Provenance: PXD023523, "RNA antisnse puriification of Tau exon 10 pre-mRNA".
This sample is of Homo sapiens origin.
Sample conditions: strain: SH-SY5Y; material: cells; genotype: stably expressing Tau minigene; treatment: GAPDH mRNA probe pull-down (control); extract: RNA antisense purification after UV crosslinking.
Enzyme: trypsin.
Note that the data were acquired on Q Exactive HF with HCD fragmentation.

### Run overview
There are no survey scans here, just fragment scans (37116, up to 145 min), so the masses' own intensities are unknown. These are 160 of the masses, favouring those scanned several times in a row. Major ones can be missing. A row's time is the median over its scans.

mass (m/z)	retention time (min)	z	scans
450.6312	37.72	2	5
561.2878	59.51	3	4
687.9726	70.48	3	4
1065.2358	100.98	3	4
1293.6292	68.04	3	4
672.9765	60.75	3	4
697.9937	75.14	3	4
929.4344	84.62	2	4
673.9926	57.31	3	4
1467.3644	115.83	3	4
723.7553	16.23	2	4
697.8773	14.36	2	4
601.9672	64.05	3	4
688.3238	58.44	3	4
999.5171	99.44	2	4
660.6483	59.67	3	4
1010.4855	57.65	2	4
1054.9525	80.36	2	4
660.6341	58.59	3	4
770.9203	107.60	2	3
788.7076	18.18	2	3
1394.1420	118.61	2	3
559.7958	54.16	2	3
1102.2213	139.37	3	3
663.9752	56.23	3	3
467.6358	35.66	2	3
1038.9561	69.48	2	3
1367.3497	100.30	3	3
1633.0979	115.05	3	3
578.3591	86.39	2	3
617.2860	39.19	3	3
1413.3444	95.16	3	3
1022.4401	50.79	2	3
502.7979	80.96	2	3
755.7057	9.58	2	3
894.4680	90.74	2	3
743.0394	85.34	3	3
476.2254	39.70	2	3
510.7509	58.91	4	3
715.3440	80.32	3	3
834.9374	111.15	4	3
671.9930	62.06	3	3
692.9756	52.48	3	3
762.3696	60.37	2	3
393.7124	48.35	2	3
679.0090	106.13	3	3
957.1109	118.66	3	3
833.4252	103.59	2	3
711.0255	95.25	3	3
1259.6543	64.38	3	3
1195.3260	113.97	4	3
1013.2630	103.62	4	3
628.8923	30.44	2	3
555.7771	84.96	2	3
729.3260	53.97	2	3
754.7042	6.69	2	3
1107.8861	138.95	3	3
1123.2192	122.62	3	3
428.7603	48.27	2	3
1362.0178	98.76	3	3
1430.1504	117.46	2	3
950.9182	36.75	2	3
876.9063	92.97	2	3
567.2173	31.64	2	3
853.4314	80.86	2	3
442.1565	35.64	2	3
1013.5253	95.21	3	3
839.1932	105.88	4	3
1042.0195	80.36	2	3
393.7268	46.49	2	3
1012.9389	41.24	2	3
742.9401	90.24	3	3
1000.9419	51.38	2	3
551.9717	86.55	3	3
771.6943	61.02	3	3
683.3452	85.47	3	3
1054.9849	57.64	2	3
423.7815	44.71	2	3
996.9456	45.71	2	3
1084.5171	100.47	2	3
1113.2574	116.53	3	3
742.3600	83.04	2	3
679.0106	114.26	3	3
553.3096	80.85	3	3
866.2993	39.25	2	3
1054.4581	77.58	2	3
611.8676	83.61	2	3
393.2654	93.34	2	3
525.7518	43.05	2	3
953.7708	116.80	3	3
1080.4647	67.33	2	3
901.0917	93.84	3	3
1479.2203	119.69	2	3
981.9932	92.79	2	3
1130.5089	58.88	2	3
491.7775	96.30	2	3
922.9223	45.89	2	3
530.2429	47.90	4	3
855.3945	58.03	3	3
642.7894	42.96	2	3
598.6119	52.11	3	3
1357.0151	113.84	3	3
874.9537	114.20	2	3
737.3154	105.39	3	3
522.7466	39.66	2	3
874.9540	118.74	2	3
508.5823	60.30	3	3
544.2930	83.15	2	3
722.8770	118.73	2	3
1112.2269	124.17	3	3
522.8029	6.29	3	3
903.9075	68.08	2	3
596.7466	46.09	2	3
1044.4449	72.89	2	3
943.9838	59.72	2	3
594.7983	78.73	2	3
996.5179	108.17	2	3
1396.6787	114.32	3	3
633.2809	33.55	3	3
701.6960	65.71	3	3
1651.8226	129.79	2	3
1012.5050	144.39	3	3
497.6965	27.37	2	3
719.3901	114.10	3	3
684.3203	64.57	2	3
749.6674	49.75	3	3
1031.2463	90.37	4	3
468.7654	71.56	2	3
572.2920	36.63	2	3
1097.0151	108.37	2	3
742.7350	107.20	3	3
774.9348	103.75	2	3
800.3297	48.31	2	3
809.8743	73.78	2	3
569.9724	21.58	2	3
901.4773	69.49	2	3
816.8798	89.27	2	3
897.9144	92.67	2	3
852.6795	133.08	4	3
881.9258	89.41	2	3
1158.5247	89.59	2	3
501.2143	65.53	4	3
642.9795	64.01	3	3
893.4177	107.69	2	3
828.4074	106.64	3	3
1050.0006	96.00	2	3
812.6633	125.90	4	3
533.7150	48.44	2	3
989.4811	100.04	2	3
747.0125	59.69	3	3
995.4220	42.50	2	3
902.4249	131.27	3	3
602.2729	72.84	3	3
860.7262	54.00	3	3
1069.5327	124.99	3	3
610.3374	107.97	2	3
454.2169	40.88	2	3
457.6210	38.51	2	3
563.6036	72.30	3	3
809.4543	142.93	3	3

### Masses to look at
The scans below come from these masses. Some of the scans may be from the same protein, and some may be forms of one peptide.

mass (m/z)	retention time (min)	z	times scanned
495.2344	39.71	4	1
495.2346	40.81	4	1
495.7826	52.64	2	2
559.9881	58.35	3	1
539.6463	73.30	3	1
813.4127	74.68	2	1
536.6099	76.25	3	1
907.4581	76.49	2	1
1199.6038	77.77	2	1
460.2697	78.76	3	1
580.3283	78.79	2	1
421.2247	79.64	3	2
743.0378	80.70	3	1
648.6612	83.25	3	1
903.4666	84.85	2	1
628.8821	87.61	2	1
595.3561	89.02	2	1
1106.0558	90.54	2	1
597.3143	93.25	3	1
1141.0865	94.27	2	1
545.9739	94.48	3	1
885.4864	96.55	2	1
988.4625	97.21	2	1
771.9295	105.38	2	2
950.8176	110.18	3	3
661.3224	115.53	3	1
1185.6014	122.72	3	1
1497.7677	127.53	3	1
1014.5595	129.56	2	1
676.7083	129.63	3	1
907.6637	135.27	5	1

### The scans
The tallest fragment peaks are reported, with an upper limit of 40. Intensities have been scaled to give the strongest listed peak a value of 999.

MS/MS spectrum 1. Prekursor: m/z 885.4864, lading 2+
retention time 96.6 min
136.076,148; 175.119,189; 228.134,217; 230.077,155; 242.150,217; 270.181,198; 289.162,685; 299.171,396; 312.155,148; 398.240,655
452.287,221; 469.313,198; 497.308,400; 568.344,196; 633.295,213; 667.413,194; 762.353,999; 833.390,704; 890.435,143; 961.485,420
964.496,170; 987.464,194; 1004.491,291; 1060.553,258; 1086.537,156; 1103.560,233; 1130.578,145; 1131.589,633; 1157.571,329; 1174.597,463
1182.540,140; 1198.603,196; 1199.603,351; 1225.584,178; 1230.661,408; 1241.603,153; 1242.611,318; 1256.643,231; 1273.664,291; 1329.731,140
First choice: VGLQVVAVK(carb)APGFGDNR (90%)
Protein: 60 kDa heat shock protein, mitochondrial (HSPD1, P10809)
Assigned peaks:
ion	m/z
y1	175.12
internal QV	228.13
internal DN	230.08
internal LQ	242.15
b3	270.18
y2	289.16
internal GLQ	299.17
b4	398.24
a5	469.31
b5	497.31
b7	667.41
y7	762.35
y8	833.39
y9-NH3	987.46
y9	1004.49
y10-NH3	1086.54
y10	1103.56
y11-NH3	1157.57
y11	1174.60
y12-NH3	1256.64
y12	1273.66

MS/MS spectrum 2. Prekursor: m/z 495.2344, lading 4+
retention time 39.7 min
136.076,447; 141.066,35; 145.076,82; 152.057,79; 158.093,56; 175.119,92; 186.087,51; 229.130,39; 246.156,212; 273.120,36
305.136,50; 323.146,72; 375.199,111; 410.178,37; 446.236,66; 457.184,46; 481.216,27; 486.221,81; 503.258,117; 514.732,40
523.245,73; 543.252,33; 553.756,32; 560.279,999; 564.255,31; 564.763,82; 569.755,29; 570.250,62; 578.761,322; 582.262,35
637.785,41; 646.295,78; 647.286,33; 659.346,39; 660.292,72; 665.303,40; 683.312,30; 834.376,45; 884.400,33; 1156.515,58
First choice: AFYYPEEAGLAFGGPGSSR at M+2 (45%); or none of these (55%)
Protein: Dopamine beta-hydroxylase (DBH, P09172), if the peptide is right
Assigned peaks:
ion	m/z
immonium Y	136.08
y1-NH3	158.09
y1	175.12
y5-NH3	486.22
y5	503.26
y6-NH3	543.25
y6	560.28

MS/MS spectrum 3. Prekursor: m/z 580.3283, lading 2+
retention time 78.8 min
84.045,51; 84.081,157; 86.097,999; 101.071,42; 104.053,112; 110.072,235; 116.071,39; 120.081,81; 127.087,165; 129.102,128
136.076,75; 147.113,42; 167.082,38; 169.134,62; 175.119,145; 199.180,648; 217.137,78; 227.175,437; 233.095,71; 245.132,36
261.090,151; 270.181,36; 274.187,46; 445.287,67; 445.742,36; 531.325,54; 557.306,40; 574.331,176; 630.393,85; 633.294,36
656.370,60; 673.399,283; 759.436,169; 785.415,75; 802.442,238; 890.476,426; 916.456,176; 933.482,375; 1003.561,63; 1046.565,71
First choice: ILMEVEK(carb)VR (90%)
Protein: Putative RNA-binding protein Luc7-like 1 (LUC7L, Q9NQ29)
Assigned peaks:
ion	m/z
immonium E-H2O	84.05
immonium L/I	86.10
immonium M	104.05
y1	175.12
a2	199.18
internal LM-CO	217.14
b2	227.18
internal ME-CO	233.10
internal LM	245.13
internal ME	261.09
y2	274.19
y3	445.29
y4-NH3	557.31
y4	574.33
y5-NH3	656.37
y5	673.40
y6-NH3	785.42
y6	802.44
y7-NH3	916.46
y7	933.48
y8	1046.57

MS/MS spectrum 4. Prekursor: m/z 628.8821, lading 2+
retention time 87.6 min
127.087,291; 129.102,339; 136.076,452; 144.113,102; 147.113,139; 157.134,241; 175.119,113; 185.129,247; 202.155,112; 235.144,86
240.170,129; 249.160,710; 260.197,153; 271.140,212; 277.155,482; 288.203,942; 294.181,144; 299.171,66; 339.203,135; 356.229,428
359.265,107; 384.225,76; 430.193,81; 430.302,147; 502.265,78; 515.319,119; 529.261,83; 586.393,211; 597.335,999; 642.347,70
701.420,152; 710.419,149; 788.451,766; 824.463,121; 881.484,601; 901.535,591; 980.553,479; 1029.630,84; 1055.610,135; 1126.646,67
First choice: LAK(carb)LSDGVAVLK (90%)
Protein: 60 kDa heat shock protein, mitochondrial (HSPD1, P10809)
Assigned peaks:
ion	m/z
y1-H2O	129.10
y1	147.11
a2	157.13
b2	185.13
y2	260.20
b3-NH3	339.20
b3	356.23
y3	359.27
y4	430.30
y6	586.39
y7	701.42
y8	788.45
y9	901.54
y10-NH3	1055.61
y11-NH3	1126.65

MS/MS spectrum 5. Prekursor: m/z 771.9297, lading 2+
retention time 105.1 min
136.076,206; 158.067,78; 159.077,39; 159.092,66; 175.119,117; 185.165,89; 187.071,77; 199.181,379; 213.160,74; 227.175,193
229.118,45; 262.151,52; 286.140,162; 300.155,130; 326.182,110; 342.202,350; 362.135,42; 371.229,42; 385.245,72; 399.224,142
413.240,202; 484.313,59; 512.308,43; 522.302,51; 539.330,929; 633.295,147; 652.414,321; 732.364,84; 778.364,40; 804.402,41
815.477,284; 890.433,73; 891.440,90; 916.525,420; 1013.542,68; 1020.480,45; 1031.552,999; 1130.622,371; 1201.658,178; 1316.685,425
First choice: LLDAVDTYIPVPAR (99%)
Protein: Elongation factor Tu, mitochondrial (TUFM, P49411)
Assigned peaks:
ion	m/z
immonium Y	136.08
internal DA-CO	159.08
y1	175.12
internal DA	187.07
a2	199.18
b2	227.18
internal LD	229.12
internal DAV	286.14
internal LDA	300.16
y3-NH3	326.18
b3	342.20
a4	385.25
internal LDAV	399.22
b4	413.24
a5	484.31
b5	512.31
y5-NH3	522.30
y5	539.33
y6	652.41
y7	815.48
b8	891.44
y8	916.53
y9-H2O	1013.54
y9	1031.55
y10	1130.62
y11	1201.66
y12	1316.69

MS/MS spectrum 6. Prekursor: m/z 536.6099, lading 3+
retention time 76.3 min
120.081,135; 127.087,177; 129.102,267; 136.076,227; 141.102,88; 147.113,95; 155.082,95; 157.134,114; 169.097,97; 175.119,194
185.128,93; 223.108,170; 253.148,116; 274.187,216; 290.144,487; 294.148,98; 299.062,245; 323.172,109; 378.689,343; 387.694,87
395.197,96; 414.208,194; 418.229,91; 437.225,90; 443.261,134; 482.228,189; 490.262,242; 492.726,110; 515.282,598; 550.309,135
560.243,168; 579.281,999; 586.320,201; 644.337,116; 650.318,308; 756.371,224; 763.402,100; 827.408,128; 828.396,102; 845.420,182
First choice: (carb)-MQKEITALAPSTM(ox)K (70%); or MQK(carb)EITALAPSTM(ox)K (15%); or none of these (15%)
Protein: Actin, cytoplasmic 2 (ACTG1, P63261) (or a close relative), if the peptide is right
Assigned peaks, assuming the first:
ion	m/z
y1-H2O	129.10
internal AP-CO	141.10
y1	147.11
internal AL-CO	157.13
internal AP	169.10
internal AL	185.13
y5(2+)	290.14
y2	294.15
b6-H2O(2+)	378.69
b6(2+)	387.69
y3	395.20
b7-H2O(2+)	414.21
y4-CH4SO	418.23
y4	482.23
y5-CH4SO	515.28
y5	579.28
y6-CH4SO	586.32
y6	650.32
b6-H2O	756.37
y7	763.40
b7-H2O	827.41
b7-NH3	828.40
b7	845.42

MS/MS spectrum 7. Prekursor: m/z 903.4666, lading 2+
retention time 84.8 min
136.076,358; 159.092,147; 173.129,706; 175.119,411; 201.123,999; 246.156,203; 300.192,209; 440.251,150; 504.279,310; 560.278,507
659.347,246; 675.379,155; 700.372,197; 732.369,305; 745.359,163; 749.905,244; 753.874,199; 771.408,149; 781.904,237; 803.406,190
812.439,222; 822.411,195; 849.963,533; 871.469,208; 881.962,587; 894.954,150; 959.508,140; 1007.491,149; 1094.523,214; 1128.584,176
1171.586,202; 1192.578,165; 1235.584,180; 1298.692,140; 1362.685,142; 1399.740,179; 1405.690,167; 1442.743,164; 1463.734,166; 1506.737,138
First choice: TVVTGIEM(ox)FHK(carb)SLER (90%)
Protein: Elongation factor Tu, mitochondrial (TUFM, P49411)
Assigned peaks:
ion	m/z
a2	173.13
y1	175.12
b2	201.12
b3	300.19
b5-H2O	440.25
y4	504.28
y5	675.38
y12-NH3(2+)	745.36
y12(2+)	753.87
y13-CH4SO(2+)	771.41
y13(2+)	803.41
y6	812.44
prec-CH4SO(2+)	871.47
prec-NH3(2+)	894.95
y7	959.51
y9-CH4SO	1171.59
y9	1235.58
y11	1405.69
y12-CH4SO	1442.74
y12	1506.74

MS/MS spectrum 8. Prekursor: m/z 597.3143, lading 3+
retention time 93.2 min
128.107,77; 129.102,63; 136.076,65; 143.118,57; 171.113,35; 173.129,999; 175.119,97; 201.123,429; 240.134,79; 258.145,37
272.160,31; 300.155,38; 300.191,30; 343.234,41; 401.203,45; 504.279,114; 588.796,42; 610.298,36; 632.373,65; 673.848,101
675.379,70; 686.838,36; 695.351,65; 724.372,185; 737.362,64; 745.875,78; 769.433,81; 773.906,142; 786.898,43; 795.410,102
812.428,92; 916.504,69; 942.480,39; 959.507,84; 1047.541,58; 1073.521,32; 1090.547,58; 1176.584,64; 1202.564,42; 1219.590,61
Relative to scan 7, this peptide measures about 16.00 Da lighter. Recurring here: that scan's b2, b3, y1, y4, y5 and y7. Moved by the same mass, divided by the ion's charge: scan 7's y9 to 1219.59, y12(2+) to 745.88, y13(2+) to 795.41.
First choice: TVVTGIEMFHK(carb)SLER (80%); or none of these (20%)
Protein: Elongation factor Tu, mitochondrial (TUFM, P49411), if the peptide is right
Assigned peaks:
ion	m/z
internal GI-CO	143.12
internal GI	171.11
a2	173.13
y1	175.12
b2	201.12
internal VTG-H2O	240.13
internal VTG	258.15
internal TGI	272.16
internal GIE	300.16
b3	300.19
internal TGIE	401.20
y4	504.28
y9(2+)	610.30
y5	675.38
y11-NH3(2+)	686.84
y11(2+)	695.35
y12-NH3(2+)	737.36
y12(2+)	745.88
y13-NH3(2+)	786.90
y13(2+)	795.41
y7-NH3	942.48
y7	959.51
y8-NH3	1073.52
y8	1090.55
y9-NH3	1202.56
y9	1219.59

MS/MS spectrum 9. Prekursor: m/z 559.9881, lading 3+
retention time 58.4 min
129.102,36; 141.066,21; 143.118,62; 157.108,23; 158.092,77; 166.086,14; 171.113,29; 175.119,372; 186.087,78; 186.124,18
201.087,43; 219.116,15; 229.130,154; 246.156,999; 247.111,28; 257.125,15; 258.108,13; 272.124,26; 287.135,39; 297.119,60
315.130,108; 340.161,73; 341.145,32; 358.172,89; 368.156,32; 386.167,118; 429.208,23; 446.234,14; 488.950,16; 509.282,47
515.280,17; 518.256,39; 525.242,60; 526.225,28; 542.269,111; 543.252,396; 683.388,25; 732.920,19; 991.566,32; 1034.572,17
First choice: unknown

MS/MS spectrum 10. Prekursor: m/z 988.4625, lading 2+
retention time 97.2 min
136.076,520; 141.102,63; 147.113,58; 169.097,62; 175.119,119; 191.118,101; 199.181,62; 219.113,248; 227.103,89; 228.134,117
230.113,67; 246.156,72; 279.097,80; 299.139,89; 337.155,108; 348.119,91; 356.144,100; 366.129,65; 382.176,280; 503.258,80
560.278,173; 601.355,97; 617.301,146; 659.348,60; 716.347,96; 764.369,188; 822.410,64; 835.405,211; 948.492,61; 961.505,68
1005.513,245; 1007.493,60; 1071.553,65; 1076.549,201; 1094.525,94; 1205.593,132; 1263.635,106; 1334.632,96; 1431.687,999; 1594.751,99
First choice: AFYYPEEAGLAFGGPGSSR (99%)
Protein: Dopamine beta-hydroxylase (DBH, P09172)
Assigned peaks:
ion	m/z
immonium Y	136.08
y1	175.12
a2	191.12
b2	219.11
internal PE	227.10
internal PEE	356.14
b3	382.18
y5	503.26
y6	560.28
y7	617.30
y15(2+)	716.35
y8	764.37
y9	835.41
y10	948.49
y11	1005.51
y12	1076.55
y13	1205.59
y14	1334.63
y15	1431.69
y16	1594.75

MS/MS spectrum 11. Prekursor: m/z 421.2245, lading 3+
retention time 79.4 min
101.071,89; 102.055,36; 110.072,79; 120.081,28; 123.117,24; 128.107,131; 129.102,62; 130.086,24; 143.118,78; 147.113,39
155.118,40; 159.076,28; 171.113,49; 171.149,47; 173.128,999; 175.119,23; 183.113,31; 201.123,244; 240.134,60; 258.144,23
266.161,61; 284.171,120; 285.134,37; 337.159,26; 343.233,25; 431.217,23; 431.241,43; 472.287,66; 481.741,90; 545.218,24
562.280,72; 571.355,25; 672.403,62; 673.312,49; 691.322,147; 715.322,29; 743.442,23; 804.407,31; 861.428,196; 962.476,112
Against scan 7, this peptide measures about 544.27 Da lighter. Shared peaks include scan 7's b2. Moved by the same mass, divided by the ion's charge: that scan's y9 to 691.32 (y5 here), y11 to 861.43 (y7 here), y12 to 962.48 (y8 here), y12(2+) to 481.74 (y8(2+) here).
First choice: TVVTGIEMFHK (99%)
Protein: Elongation factor Tu, mitochondrial (TUFM, P49411)
Assigned peaks:
ion	m/z
immonium E	102.06
immonium H	110.07
immonium F	120.08
y1-H2O	129.10
y1-NH3	130.09
internal GI-CO	143.12
y1	147.11
internal TG	159.08
internal GI	171.11
a2	173.13
b2-H2O	183.11
b2	201.12
internal VTG-H2O	240.13
internal VTG	258.14
y2-H2O	266.16
y2	284.17
internal FH	285.13
y5-H2O(2+)	337.16
y7(2+)	431.22
y3	431.24
y8(2+)	481.74
internal EMFH	545.22
y4	562.28
y5-H2O	673.31
y5	691.32
y6	804.41
y7	861.43
y8	962.48

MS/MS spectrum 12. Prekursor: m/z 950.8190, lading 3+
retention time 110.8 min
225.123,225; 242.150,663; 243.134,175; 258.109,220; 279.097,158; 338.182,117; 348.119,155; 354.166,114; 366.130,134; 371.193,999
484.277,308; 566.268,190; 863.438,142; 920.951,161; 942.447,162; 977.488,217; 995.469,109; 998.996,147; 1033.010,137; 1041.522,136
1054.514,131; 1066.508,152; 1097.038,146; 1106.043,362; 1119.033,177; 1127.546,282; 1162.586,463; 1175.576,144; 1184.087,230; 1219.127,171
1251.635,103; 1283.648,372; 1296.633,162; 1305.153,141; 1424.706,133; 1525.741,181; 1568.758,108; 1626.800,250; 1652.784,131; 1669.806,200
First choice: no peptide assigned

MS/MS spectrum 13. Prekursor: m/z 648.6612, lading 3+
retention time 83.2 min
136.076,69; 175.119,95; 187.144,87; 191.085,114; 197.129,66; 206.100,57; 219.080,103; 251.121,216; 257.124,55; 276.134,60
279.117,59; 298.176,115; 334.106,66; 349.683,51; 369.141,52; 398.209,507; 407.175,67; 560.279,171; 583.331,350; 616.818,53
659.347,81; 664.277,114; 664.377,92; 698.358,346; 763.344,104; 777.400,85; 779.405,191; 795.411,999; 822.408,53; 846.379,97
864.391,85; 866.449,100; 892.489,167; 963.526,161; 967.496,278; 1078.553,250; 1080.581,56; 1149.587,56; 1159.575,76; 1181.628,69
First choice: TPGTSYEKLTSSSMGKIR(cit) (30%); or none of these (70%)
Protein: WD repeat-containing protein 76 (WDR76, Q9H967), if the peptide is right
Assigned peaks:
ion	m/z
immonium Y	136.08
y7	779.41
y8	866.45
y9	967.50
b10	1078.55
y10	1080.58

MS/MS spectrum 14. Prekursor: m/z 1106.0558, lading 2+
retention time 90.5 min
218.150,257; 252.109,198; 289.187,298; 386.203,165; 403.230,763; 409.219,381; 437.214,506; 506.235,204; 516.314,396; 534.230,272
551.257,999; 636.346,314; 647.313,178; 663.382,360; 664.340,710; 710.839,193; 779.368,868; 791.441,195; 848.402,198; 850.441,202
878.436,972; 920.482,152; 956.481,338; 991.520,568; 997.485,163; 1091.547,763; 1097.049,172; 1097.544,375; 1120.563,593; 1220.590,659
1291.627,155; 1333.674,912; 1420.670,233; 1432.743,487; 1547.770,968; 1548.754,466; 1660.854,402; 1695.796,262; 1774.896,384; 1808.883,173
First choice: LGEHNIDVLEGNEQFINAAK (99%)
Protein: Trypsin (P00761, Sus scrofa), a common contaminant
Assigned peaks:
ion	m/z
y2	218.15
internal HN	252.11
y3	289.19
y4-NH3	386.20
y4	403.23
a4	409.22
b4	437.21
y5	516.31
b5-NH3	534.23
b5	551.26
a6	636.35
b6-NH3	647.31
y6	663.38
b6	664.34
b13(2+)	710.84
b7	779.37
y7	791.44
b15(2+)	848.40
a8	850.44
b8	878.44
y8	920.48
y17(2+)	956.48
b9	991.52
b18(2+)	997.49
y10	1091.55
prec-H2O(2+)	1097.05
prec-NH3(2+)	1097.54
b10	1120.56
y11	1220.59
b12	1291.63
y12	1333.67
b13	1420.67
y13	1432.74
y14	1547.77
y15	1660.85
b15	1695.80
y16	1774.90
b16	1808.88

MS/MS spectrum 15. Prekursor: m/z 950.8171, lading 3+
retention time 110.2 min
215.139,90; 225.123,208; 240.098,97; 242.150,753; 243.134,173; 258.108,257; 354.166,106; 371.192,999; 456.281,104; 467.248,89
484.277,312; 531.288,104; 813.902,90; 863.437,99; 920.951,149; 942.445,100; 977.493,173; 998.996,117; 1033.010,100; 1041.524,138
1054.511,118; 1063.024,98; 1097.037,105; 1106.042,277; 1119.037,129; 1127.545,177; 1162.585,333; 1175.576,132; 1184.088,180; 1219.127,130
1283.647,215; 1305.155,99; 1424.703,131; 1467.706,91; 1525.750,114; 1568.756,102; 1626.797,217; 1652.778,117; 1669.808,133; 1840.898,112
First choice: unknown

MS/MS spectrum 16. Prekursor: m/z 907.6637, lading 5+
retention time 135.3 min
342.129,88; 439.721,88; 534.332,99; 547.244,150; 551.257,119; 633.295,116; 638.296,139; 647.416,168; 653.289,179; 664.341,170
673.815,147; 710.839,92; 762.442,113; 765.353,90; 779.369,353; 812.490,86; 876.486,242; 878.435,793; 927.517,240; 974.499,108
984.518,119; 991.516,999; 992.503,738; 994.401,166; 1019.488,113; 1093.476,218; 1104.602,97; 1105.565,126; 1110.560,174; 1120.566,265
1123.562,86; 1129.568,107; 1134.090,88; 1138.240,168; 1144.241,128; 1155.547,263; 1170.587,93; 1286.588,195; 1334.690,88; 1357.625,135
First choice: no peptide assigned

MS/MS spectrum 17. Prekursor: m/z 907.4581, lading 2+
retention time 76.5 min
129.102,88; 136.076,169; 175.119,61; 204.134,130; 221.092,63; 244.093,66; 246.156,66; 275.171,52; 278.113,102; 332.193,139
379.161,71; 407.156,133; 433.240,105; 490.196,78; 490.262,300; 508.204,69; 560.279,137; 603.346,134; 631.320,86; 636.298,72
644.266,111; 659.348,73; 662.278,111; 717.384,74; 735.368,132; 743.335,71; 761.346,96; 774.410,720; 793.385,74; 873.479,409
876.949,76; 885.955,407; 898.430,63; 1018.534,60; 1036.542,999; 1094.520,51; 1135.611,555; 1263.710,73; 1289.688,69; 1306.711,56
First choice: YGGETK(carb)VYVGNLGTGAGK (90%)
Protein: Serine/arginine-rich splicing factor 7 (SRSF7, Q16629)
Assigned peaks:
ion	m/z
y1-H2O	129.10
immonium Y	136.08
y2	204.13
b2	221.09
internal GGE	244.09
y3	275.17
b3	278.11
y4	332.19
a4	379.16
b4	407.16
y5	433.24
b5-H2O	490.20
y6	490.26
b5	508.20
y7	603.35
b6-NH3	662.28
y8	717.38
b7-NH3	761.35
y9	774.41
y10	873.48
y11-H2O	1018.53
y11	1036.54
y12	1135.61
y13-NH3	1289.69
y13	1306.71

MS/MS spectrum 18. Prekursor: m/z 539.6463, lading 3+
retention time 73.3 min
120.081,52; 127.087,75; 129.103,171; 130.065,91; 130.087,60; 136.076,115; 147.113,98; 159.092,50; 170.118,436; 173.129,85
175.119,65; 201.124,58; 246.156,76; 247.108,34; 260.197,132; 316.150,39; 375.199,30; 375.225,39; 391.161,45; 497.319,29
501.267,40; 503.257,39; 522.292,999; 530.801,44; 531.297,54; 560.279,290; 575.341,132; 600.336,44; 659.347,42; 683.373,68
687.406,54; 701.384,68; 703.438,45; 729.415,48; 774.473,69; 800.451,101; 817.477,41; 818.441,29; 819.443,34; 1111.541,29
First choice: no peptide assigned

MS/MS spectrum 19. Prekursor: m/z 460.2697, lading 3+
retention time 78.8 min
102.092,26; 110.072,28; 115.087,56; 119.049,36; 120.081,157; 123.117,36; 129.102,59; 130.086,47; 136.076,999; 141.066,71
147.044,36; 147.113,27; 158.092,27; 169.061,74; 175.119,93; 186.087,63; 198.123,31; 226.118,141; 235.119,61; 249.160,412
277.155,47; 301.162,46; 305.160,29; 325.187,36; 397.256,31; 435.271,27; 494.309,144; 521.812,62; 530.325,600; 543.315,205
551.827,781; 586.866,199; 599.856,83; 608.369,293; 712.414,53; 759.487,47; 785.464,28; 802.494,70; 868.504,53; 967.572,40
First choice: YLGSRPVK(carb)LFR (80%); or none of these (20%)
Protein: Splicing factor 3B subunit 3 (SF3B3, Q15393), if the peptide is right
Assigned peaks:
ion	m/z
immonium F	120.08
immonium Y	136.08
y1-NH3	158.09
y1	175.12
a2	249.16
b2	277.16
internal GSR	301.16
y2-NH3	305.16
y3	435.27
y9-NH3(2+)	543.32
y9(2+)	551.83
y10-NH3(2+)	599.86
y10(2+)	608.37
y6-NH3	785.46
y6	802.49

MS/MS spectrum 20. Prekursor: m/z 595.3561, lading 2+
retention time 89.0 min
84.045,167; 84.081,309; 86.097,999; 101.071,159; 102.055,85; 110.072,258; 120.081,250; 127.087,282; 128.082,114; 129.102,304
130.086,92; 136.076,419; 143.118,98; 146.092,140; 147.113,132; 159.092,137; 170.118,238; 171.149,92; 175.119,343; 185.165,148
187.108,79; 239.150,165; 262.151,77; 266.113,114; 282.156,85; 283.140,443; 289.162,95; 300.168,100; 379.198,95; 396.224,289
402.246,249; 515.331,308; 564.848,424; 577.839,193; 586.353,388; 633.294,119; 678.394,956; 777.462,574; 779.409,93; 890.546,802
First choice: QK(carb)LVYILNR (85%); or none of these (15%)
Protein: Splicing factor 3B subunit 3 (SF3B3, Q15393)
Assigned peaks:
ion	m/z
immonium Q-NH3	84.05
immonium L/I	86.10
a1	101.07
immonium Y	136.08
y1	175.12
b2-H2O	282.16
b2-NH3	283.14
y2	289.16
b2	300.17
b3-NH3	396.22
y3	402.25
y4	515.33
prec-H2O(2+)	586.35
y5	678.39
y6	777.46
y7	890.55

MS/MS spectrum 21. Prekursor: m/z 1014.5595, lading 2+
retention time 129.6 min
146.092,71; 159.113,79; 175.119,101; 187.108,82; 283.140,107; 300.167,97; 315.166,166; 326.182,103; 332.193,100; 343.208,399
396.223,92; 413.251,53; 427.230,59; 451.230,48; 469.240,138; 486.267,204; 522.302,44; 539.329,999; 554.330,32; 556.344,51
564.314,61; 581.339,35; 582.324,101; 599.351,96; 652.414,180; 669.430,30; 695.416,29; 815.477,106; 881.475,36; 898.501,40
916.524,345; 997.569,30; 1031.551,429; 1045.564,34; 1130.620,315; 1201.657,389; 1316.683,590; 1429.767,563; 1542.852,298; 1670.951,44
Against scan 5, the neutral mass is about 485.26 Da heavier. Recurring here: that scan's y5, y6, y7, y8, y9, y10, y11 and y12. Shifted by that mass: scan 5's b4 to 898.50 (b8 here), b5 to 997.57 (b9 here).
First choice: SVQK(carb)LLDAVDTYIPVPAR (90%)
Protein: Elongation factor Tu, mitochondrial (TUFM, P49411)
Assigned peaks:
ion	m/z
a2	159.11
y1	175.12
b2	187.11
internal QK(carb)	300.17
b3	315.17
y3-NH3	326.18
y3	343.21
internal QK(carb)L	413.25
b4-NH3	469.24
b4	486.27
y5-NH3	522.30
y5	539.33
b5-H2O	581.34
b5-NH3	582.32
b5	599.35
y6	652.41
y7	815.48
b8-NH3	881.48
b8	898.50
y8	916.52
b9	997.57
y9	1031.55
y10	1130.62
y11	1201.66
y12	1316.68
y13	1429.77
y14	1542.85

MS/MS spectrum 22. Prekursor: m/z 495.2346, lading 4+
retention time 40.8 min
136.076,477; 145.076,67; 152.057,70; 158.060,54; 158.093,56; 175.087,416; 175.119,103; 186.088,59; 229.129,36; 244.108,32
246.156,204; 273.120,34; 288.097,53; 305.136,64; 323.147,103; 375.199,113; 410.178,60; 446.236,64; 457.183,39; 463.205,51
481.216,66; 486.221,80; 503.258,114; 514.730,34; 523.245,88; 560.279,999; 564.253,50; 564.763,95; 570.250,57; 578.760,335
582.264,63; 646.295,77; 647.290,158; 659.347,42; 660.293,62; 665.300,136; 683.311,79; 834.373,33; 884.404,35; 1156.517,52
First choice: AFYYPEEAGLAFGGPGSSR at M+2 (35%); or none of these (65%)
Protein: Dopamine beta-hydroxylase (DBH, P09172), if the peptide is right
Assigned peaks:
ion	m/z
immonium Y	136.08
y1-NH3	158.09
y1	175.12
y5-NH3	486.22
y5	503.26
y6	560.28

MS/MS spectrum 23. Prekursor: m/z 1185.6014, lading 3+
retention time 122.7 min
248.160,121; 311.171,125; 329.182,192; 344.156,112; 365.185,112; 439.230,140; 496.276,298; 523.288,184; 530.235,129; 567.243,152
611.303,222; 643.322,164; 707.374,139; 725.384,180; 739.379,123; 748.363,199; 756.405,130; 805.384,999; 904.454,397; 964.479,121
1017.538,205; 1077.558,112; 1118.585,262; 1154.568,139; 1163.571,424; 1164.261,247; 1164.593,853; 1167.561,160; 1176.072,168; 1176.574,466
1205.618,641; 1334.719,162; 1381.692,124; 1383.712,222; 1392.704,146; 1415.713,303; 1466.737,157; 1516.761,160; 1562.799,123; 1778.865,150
First choice: (pyro)-QSKPVTTPEEIAQVATISANGDKEIGNIISDAM(ox)K (90%)
Protein: 60 kDa heat shock protein, mitochondrial (HSPD1, P10809)
Assigned peaks:
ion	m/z
y3	365.19
internal PVTTP	496.28
b5	523.29
y5	567.24
b7-H2O	707.37
b7	725.38
y9	964.48
y10	1077.56
b11-NH3	1176.57
b27(2+)	1381.69
y27-CH4SO(2+)	1383.71
b13	1392.70
y27(2+)	1415.71
y29(2+)	1516.76
b15	1562.80
y17	1778.87

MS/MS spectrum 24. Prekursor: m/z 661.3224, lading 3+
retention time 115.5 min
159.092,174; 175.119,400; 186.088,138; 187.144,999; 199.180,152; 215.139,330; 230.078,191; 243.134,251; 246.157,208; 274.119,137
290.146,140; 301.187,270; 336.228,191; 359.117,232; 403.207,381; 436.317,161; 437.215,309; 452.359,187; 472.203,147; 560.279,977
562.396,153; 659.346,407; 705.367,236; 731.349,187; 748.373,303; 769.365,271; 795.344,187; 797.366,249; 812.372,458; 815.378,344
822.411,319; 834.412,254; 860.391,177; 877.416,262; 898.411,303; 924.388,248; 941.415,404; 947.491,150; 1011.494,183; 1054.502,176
First choice: TLNDELEIIEGM(ox)K(carb)FDR (90%)
Protein: 60 kDa heat shock protein, mitochondrial (HSPD1, P10809)
Assigned peaks:
ion	m/z
y1	175.12
a2	187.14
b2	215.14
internal ND	230.08
internal EL	243.13
y2	290.15
a3	301.19
internal NDE	359.12
y3	437.22
internal LNDE	472.20
y6-CH4SO	748.37
y6-NH3	795.34
b7-H2O	797.37
y6	812.37
b7	815.38
y7-CH4SO	877.42
y7-NH3	924.39
y7	941.42
y8	1054.50

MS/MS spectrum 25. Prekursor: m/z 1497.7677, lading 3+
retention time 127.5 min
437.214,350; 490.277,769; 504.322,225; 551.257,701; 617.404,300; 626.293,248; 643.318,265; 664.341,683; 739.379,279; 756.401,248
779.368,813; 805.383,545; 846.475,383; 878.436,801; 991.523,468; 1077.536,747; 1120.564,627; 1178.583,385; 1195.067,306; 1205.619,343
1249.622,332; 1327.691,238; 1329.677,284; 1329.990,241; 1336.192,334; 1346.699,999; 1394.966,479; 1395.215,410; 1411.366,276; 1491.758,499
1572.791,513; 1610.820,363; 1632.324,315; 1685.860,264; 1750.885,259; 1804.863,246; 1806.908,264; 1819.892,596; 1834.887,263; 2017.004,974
First choice: LGEHNIDVLEGNEQFINAAKIITHP(ox)NFNGNTLDNDIMLIK (30%); or none of these (70%)
Protein: Trypsin (P00761, Sus scrofa), a common contaminant, if the peptide is right
Assigned peaks:
ion	m/z
b4	437.21
y4	504.32
b5	551.26
y5	617.40
b6	664.34
b7	779.37
y7	846.48
b8	878.44
b9	991.52
b10	1120.56
y21-NH3(2+)	1205.62
y12-NH3	1329.68
y12	1346.70
prec-H2O(3+)	1491.76
y31(2+)	1750.89
y16	1834.89

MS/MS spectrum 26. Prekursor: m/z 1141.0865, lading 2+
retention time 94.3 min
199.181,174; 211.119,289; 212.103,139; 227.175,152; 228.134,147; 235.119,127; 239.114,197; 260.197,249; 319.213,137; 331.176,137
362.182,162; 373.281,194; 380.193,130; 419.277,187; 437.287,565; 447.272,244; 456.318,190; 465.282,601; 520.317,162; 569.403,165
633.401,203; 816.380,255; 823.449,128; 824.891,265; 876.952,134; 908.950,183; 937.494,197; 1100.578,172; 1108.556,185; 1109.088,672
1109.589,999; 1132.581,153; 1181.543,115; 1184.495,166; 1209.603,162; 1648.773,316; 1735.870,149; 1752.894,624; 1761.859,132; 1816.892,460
First choice: IITHPNFNGNTLD(-h2o)NDIM(ox)LIK (45%); or IITHPNFNGNTLDND(-h2o)IM(ox)LIK (45%); or none of these (10%)
Protein: Trypsin (P00761, Sus scrofa), a common contaminant
Assigned peaks, assuming the first:
ion	m/z
a2	199.18
internal TH-CO	211.12
internal PN	212.10
b2	227.18
internal HP	235.12
internal TH	239.11
y2	260.20
y3	373.28
a4	437.29
b4-H2O	447.27
y4-CH4SO	456.32
b4	465.28
y4	520.32
y5-CH4SO	569.40
y5	633.40
b15-NH3(2+)	816.38
b7	823.45
b15(2+)	824.89
y16-CH4SO(2+)	876.95
y16(2+)	908.95
b8	937.49
b10	1108.56
prec-CH4SO(2+)	1109.09
prec-CH4SO(2+) M+1	1109.59
prec-NH3(2+)	1132.58
b11	1209.60
b15	1648.77
y16-CH4SO	1752.89
b16	1761.86
y16	1816.89

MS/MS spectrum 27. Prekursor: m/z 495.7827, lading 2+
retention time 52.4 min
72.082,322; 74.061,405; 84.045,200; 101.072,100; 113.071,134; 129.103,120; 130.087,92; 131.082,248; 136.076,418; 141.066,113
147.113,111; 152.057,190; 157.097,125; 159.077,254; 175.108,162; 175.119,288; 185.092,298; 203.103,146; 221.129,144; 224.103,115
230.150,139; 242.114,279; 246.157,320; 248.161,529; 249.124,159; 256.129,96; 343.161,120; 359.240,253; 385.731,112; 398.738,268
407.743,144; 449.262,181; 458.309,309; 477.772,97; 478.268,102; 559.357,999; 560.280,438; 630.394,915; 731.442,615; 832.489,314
First choice: GTTTATVLAR (99%)
Protein: 60 kDa heat shock protein, mitochondrial (HSPD1, P10809)
Assigned peaks:
ion	m/z
immonium V	72.08
immonium T	74.06
a2	131.08
b2-H2O	141.07
b2	159.08
internal TT-CO	175.11
y1	175.12
internal TT-H2O	185.09
internal TT	203.10
b3-H2O	242.11
y2	246.16
b4-H2O	343.16
y3	359.24
y8-H2O(2+)	407.74
y4	458.31
y5	559.36
y6	630.39
y7	731.44
y8	832.49

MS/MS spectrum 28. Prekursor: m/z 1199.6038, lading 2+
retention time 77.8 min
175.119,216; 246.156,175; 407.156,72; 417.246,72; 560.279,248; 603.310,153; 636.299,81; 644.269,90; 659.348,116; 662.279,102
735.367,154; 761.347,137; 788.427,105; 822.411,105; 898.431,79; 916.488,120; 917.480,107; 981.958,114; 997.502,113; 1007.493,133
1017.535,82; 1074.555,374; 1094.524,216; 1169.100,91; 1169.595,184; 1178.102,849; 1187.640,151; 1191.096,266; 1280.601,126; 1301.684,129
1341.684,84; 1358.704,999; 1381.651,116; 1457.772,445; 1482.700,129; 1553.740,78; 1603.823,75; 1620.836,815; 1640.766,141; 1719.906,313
Against scan 17, the neutral mass is about 584.29 Da heavier. The peaks in common include that scan's b4. Shifted by that mass: scan 17's y2 to 788.43 (y7 here), y4 to 916.49 (y9 here), y5 to 1017.54 (y10 here), y6 to 1074.56 (y11 here), y7 to 1187.64 (y12 here).
First choice: YGGETK(carb)VYVGNLGTGAGKGELER (90%)
Protein: Serine/arginine-rich splicing factor 7 (SRSF7, Q16629)
Assigned peaks:
ion	m/z
y1	175.12
b4	407.16
y3	417.25
y5	603.31
b6-NH3	662.28
b7-NH3	761.35
y7	788.43
y9	916.49
y10	1017.54
y11	1074.56
y12	1187.64
prec-NH3(2+)	1191.10
y13	1301.68
y14-NH3	1341.68
y14	1358.70
y15	1457.77
y16-NH3	1603.82
y16	1620.84
y17	1719.91

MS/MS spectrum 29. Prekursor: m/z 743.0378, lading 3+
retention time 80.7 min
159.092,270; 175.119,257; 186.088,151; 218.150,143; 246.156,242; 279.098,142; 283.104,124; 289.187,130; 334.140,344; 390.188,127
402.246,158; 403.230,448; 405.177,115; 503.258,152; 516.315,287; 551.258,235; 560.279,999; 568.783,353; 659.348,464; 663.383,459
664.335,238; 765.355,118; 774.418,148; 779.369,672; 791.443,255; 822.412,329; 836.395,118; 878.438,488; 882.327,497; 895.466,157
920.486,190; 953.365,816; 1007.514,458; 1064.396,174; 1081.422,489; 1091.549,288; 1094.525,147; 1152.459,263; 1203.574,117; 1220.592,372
First choice: no peptide assigned

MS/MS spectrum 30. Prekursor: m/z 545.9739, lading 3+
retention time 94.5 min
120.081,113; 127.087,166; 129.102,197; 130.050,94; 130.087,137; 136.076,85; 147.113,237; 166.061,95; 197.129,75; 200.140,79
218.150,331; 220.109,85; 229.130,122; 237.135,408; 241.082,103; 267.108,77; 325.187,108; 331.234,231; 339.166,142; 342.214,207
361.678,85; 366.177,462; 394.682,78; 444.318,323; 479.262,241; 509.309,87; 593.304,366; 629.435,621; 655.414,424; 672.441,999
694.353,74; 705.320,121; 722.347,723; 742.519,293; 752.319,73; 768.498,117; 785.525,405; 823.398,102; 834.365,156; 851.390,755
First choice: VHELNEEIGK(carb)LLAK (90%)
Protein: Putative RNA-binding protein Luc7-like 1 (LUC7L, Q9NQ29) (or a close relative)
Assigned peaks:
ion	m/z
y1-H2O	129.10
y1-NH3	130.09
y1	147.11
y2-H2O	200.14
y2	218.15
internal GK(carb)	229.13
b2	237.14
internal HE	267.11
y3	331.23
internal IGK(carb)	342.21
b6(2+)	361.68
b3	366.18
y4	444.32
b4	479.26
b5	593.30
y6-NH3	655.41
y6	672.44
a6	694.35
b6-NH3	705.32
b6	722.35
y7-NH3	768.50
y7	785.53
a7	823.40
b7-NH3	834.37
b7	851.39

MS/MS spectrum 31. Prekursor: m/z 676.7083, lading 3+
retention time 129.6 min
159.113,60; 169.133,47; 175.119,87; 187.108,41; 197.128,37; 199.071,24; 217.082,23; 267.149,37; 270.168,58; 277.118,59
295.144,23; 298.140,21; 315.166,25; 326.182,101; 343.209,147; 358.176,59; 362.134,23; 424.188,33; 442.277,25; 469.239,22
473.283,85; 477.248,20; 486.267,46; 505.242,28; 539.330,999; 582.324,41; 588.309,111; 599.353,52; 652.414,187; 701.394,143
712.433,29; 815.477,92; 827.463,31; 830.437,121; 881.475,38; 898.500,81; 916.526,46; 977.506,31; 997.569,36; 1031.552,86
Same neutral mass as scan 21, in a different charge state and at about the same time. Recurring here: that scan's b9, y1, y3, y5, y6, y7, y8 and y9.
First choice: SVQK(carb)LLDAVDTYIPVPAR (90%)
Protein: Elongation factor Tu, mitochondrial (TUFM, P49411)
Assigned peaks:
ion	m/z
a2	159.11
internal PV-CO	169.13
y1	175.12
b2	187.11
internal PV	197.13
internal DT-H2O	199.07
internal DT	217.08
y5(2+)	270.17
b3-NH3	298.14
b3	315.17
y3-NH3	326.18
y3	343.21
y4	442.28
b4-NH3	469.24
b4	486.27
y5	539.33
b5-NH3	582.32
b5	599.35
y6	652.41
b6	712.43
y7	815.48
b7	827.46
b8-NH3	881.48
b8	898.50
y8	916.53
b9	997.57
y9	1031.55

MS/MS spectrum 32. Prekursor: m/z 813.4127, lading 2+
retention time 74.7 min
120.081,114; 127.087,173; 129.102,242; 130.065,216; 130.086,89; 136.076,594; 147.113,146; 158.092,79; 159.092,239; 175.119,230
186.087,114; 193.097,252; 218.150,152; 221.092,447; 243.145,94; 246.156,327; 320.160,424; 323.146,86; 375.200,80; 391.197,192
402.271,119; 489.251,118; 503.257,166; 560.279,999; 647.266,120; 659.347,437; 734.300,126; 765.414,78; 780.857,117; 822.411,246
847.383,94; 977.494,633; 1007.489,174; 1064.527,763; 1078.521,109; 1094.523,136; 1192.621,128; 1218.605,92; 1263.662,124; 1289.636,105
First choice: GYVAK(carb)SPDEAYAIAK (90%)
Protein: Succinate--CoA ligase [ADP-forming] subunit beta, mitochondrial (SUCLA2, Q9P2R7)
Assigned peaks:
ion	m/z
y1-H2O	129.10
y1-NH3	130.09
immonium Y	136.08
y1	147.11
a2	193.10
y2	218.15
b2	221.09
internal AK(carb)	243.15
b3	320.16
b4	391.20
y4	402.27
y9(2+)	489.25
internal PDEAYA	647.27
y7	765.41
y9	977.49
y10	1064.53
y11-NH3	1218.61
y12-NH3	1289.64

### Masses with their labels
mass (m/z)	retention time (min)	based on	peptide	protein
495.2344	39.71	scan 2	AFYYPEEAGLAFGGPGSSR at M+2 (only a guess)	DBH, if the peptide is right
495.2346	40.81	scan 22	AFYYPEEAGLAFGGPGSSR at M+2 (only a guess)	DBH, if the peptide is right
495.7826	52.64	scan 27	GTTTATVLAR	HSPD1
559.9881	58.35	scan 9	not assigned	-
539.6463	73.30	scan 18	not assigned	-
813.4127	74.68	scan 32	GYVAK(carb)SPDEAYAIAK	SUCLA2
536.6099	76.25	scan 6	(carb)-MQKEITALAPSTM(ox)K (uncertain)	ACTG1 (or a close relative), if the peptide is right
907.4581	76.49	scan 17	YGGETK(carb)VYVGNLGTGAGK	SRSF7
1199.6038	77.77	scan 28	YGGETK(carb)VYVGNLGTGAGKGELER	SRSF7
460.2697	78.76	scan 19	YLGSRPVK(carb)LFR (uncertain)	SF3B3, if the peptide is right
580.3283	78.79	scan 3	ILMEVEK(carb)VR	LUC7L
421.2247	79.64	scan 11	TVVTGIEMFHK	TUFM
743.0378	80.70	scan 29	not assigned	-
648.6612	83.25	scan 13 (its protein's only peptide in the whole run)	TPGTSYEKLTSSSMGKIR(cit) (only a guess)	WDR76, if the peptide is right (rests on one peptide)
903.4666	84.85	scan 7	TVVTGIEM(ox)FHK(carb)SLER	TUFM
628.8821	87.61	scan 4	LAK(carb)LSDGVAVLK	HSPD1
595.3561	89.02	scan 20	QK(carb)LVYILNR	SF3B3
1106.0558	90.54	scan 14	LGEHNIDVLEGNEQFINAAK	Trypsin (P00761) of Sus scrofa, a contaminant
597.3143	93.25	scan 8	TVVTGIEMFHK(carb)SLER (uncertain)	TUFM, if the peptide is right
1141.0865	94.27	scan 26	IITHPNFNGNTLD(-h2o)NDIM(ox)LIK (site uncertain)	Trypsin (P00761) of Sus scrofa, a contaminant
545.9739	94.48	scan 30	VHELNEEIGK(carb)LLAK	LUC7L (or a close relative)
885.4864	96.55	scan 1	VGLQVVAVK(carb)APGFGDNR	HSPD1
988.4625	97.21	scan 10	AFYYPEEAGLAFGGPGSSR	DBH
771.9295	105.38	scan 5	LLDAVDTYIPVPAR	TUFM
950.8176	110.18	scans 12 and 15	not assigned	-
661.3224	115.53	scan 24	TLNDELEIIEGM(ox)K(carb)FDR	HSPD1
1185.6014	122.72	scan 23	(pyro)-QSKPVTTPEEIAQVATISANGDKEIGNIISDAM(ox)K	HSPD1
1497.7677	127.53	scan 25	LGEHNIDVLEGNEQFINAAKIITHP(ox)NFNGNTLDNDIMLIK (only a guess)	Trypsin (P00761) of Sus scrofa, a contaminant, if the peptide is right
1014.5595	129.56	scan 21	SVQK(carb)LLDAVDTYIPVPAR	TUFM
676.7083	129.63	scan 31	SVQK(carb)LLDAVDTYIPVPAR	TUFM
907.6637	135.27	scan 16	not assigned	-

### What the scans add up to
- Scans 1, 4, 23, 24 and 27: 5 peptides of 60 kDa heat shock protein, mitochondrial (HSPD1, P10809). These scans cover residues 112-121, 158-191, 206-221, 293-309 and 394-405 of its 573 residues.
- Scans 3 and 30: 2 peptides of Putative RNA-binding protein Luc7-like 1 (LUC7L, Q9NQ29). These scans cover residues 126-139 and 155-163 of its 371 residues. 1 of the peptides could also come from a close relative.
- Scans 5, 7, 11, 21 and 31: 4 peptides of Elongation factor Tu, mitochondrial (TUFM, P49411). These scans cover residues 238-255 and 304-318 of its 455 residues. Scan 8 may belong here too.
- Scans 14 and 26: 2 peptides of Trypsin (P00761, Sus scrofa), a common contaminant. These scans cover residues 58-97 of its 231 residues. Scan 25 may belong here too.
- Scans 17 and 28: 2 peptides of Serine/arginine-rich splicing factor 7 (SRSF7, Q16629). These scans cover residues 7-29 of its 238 residues.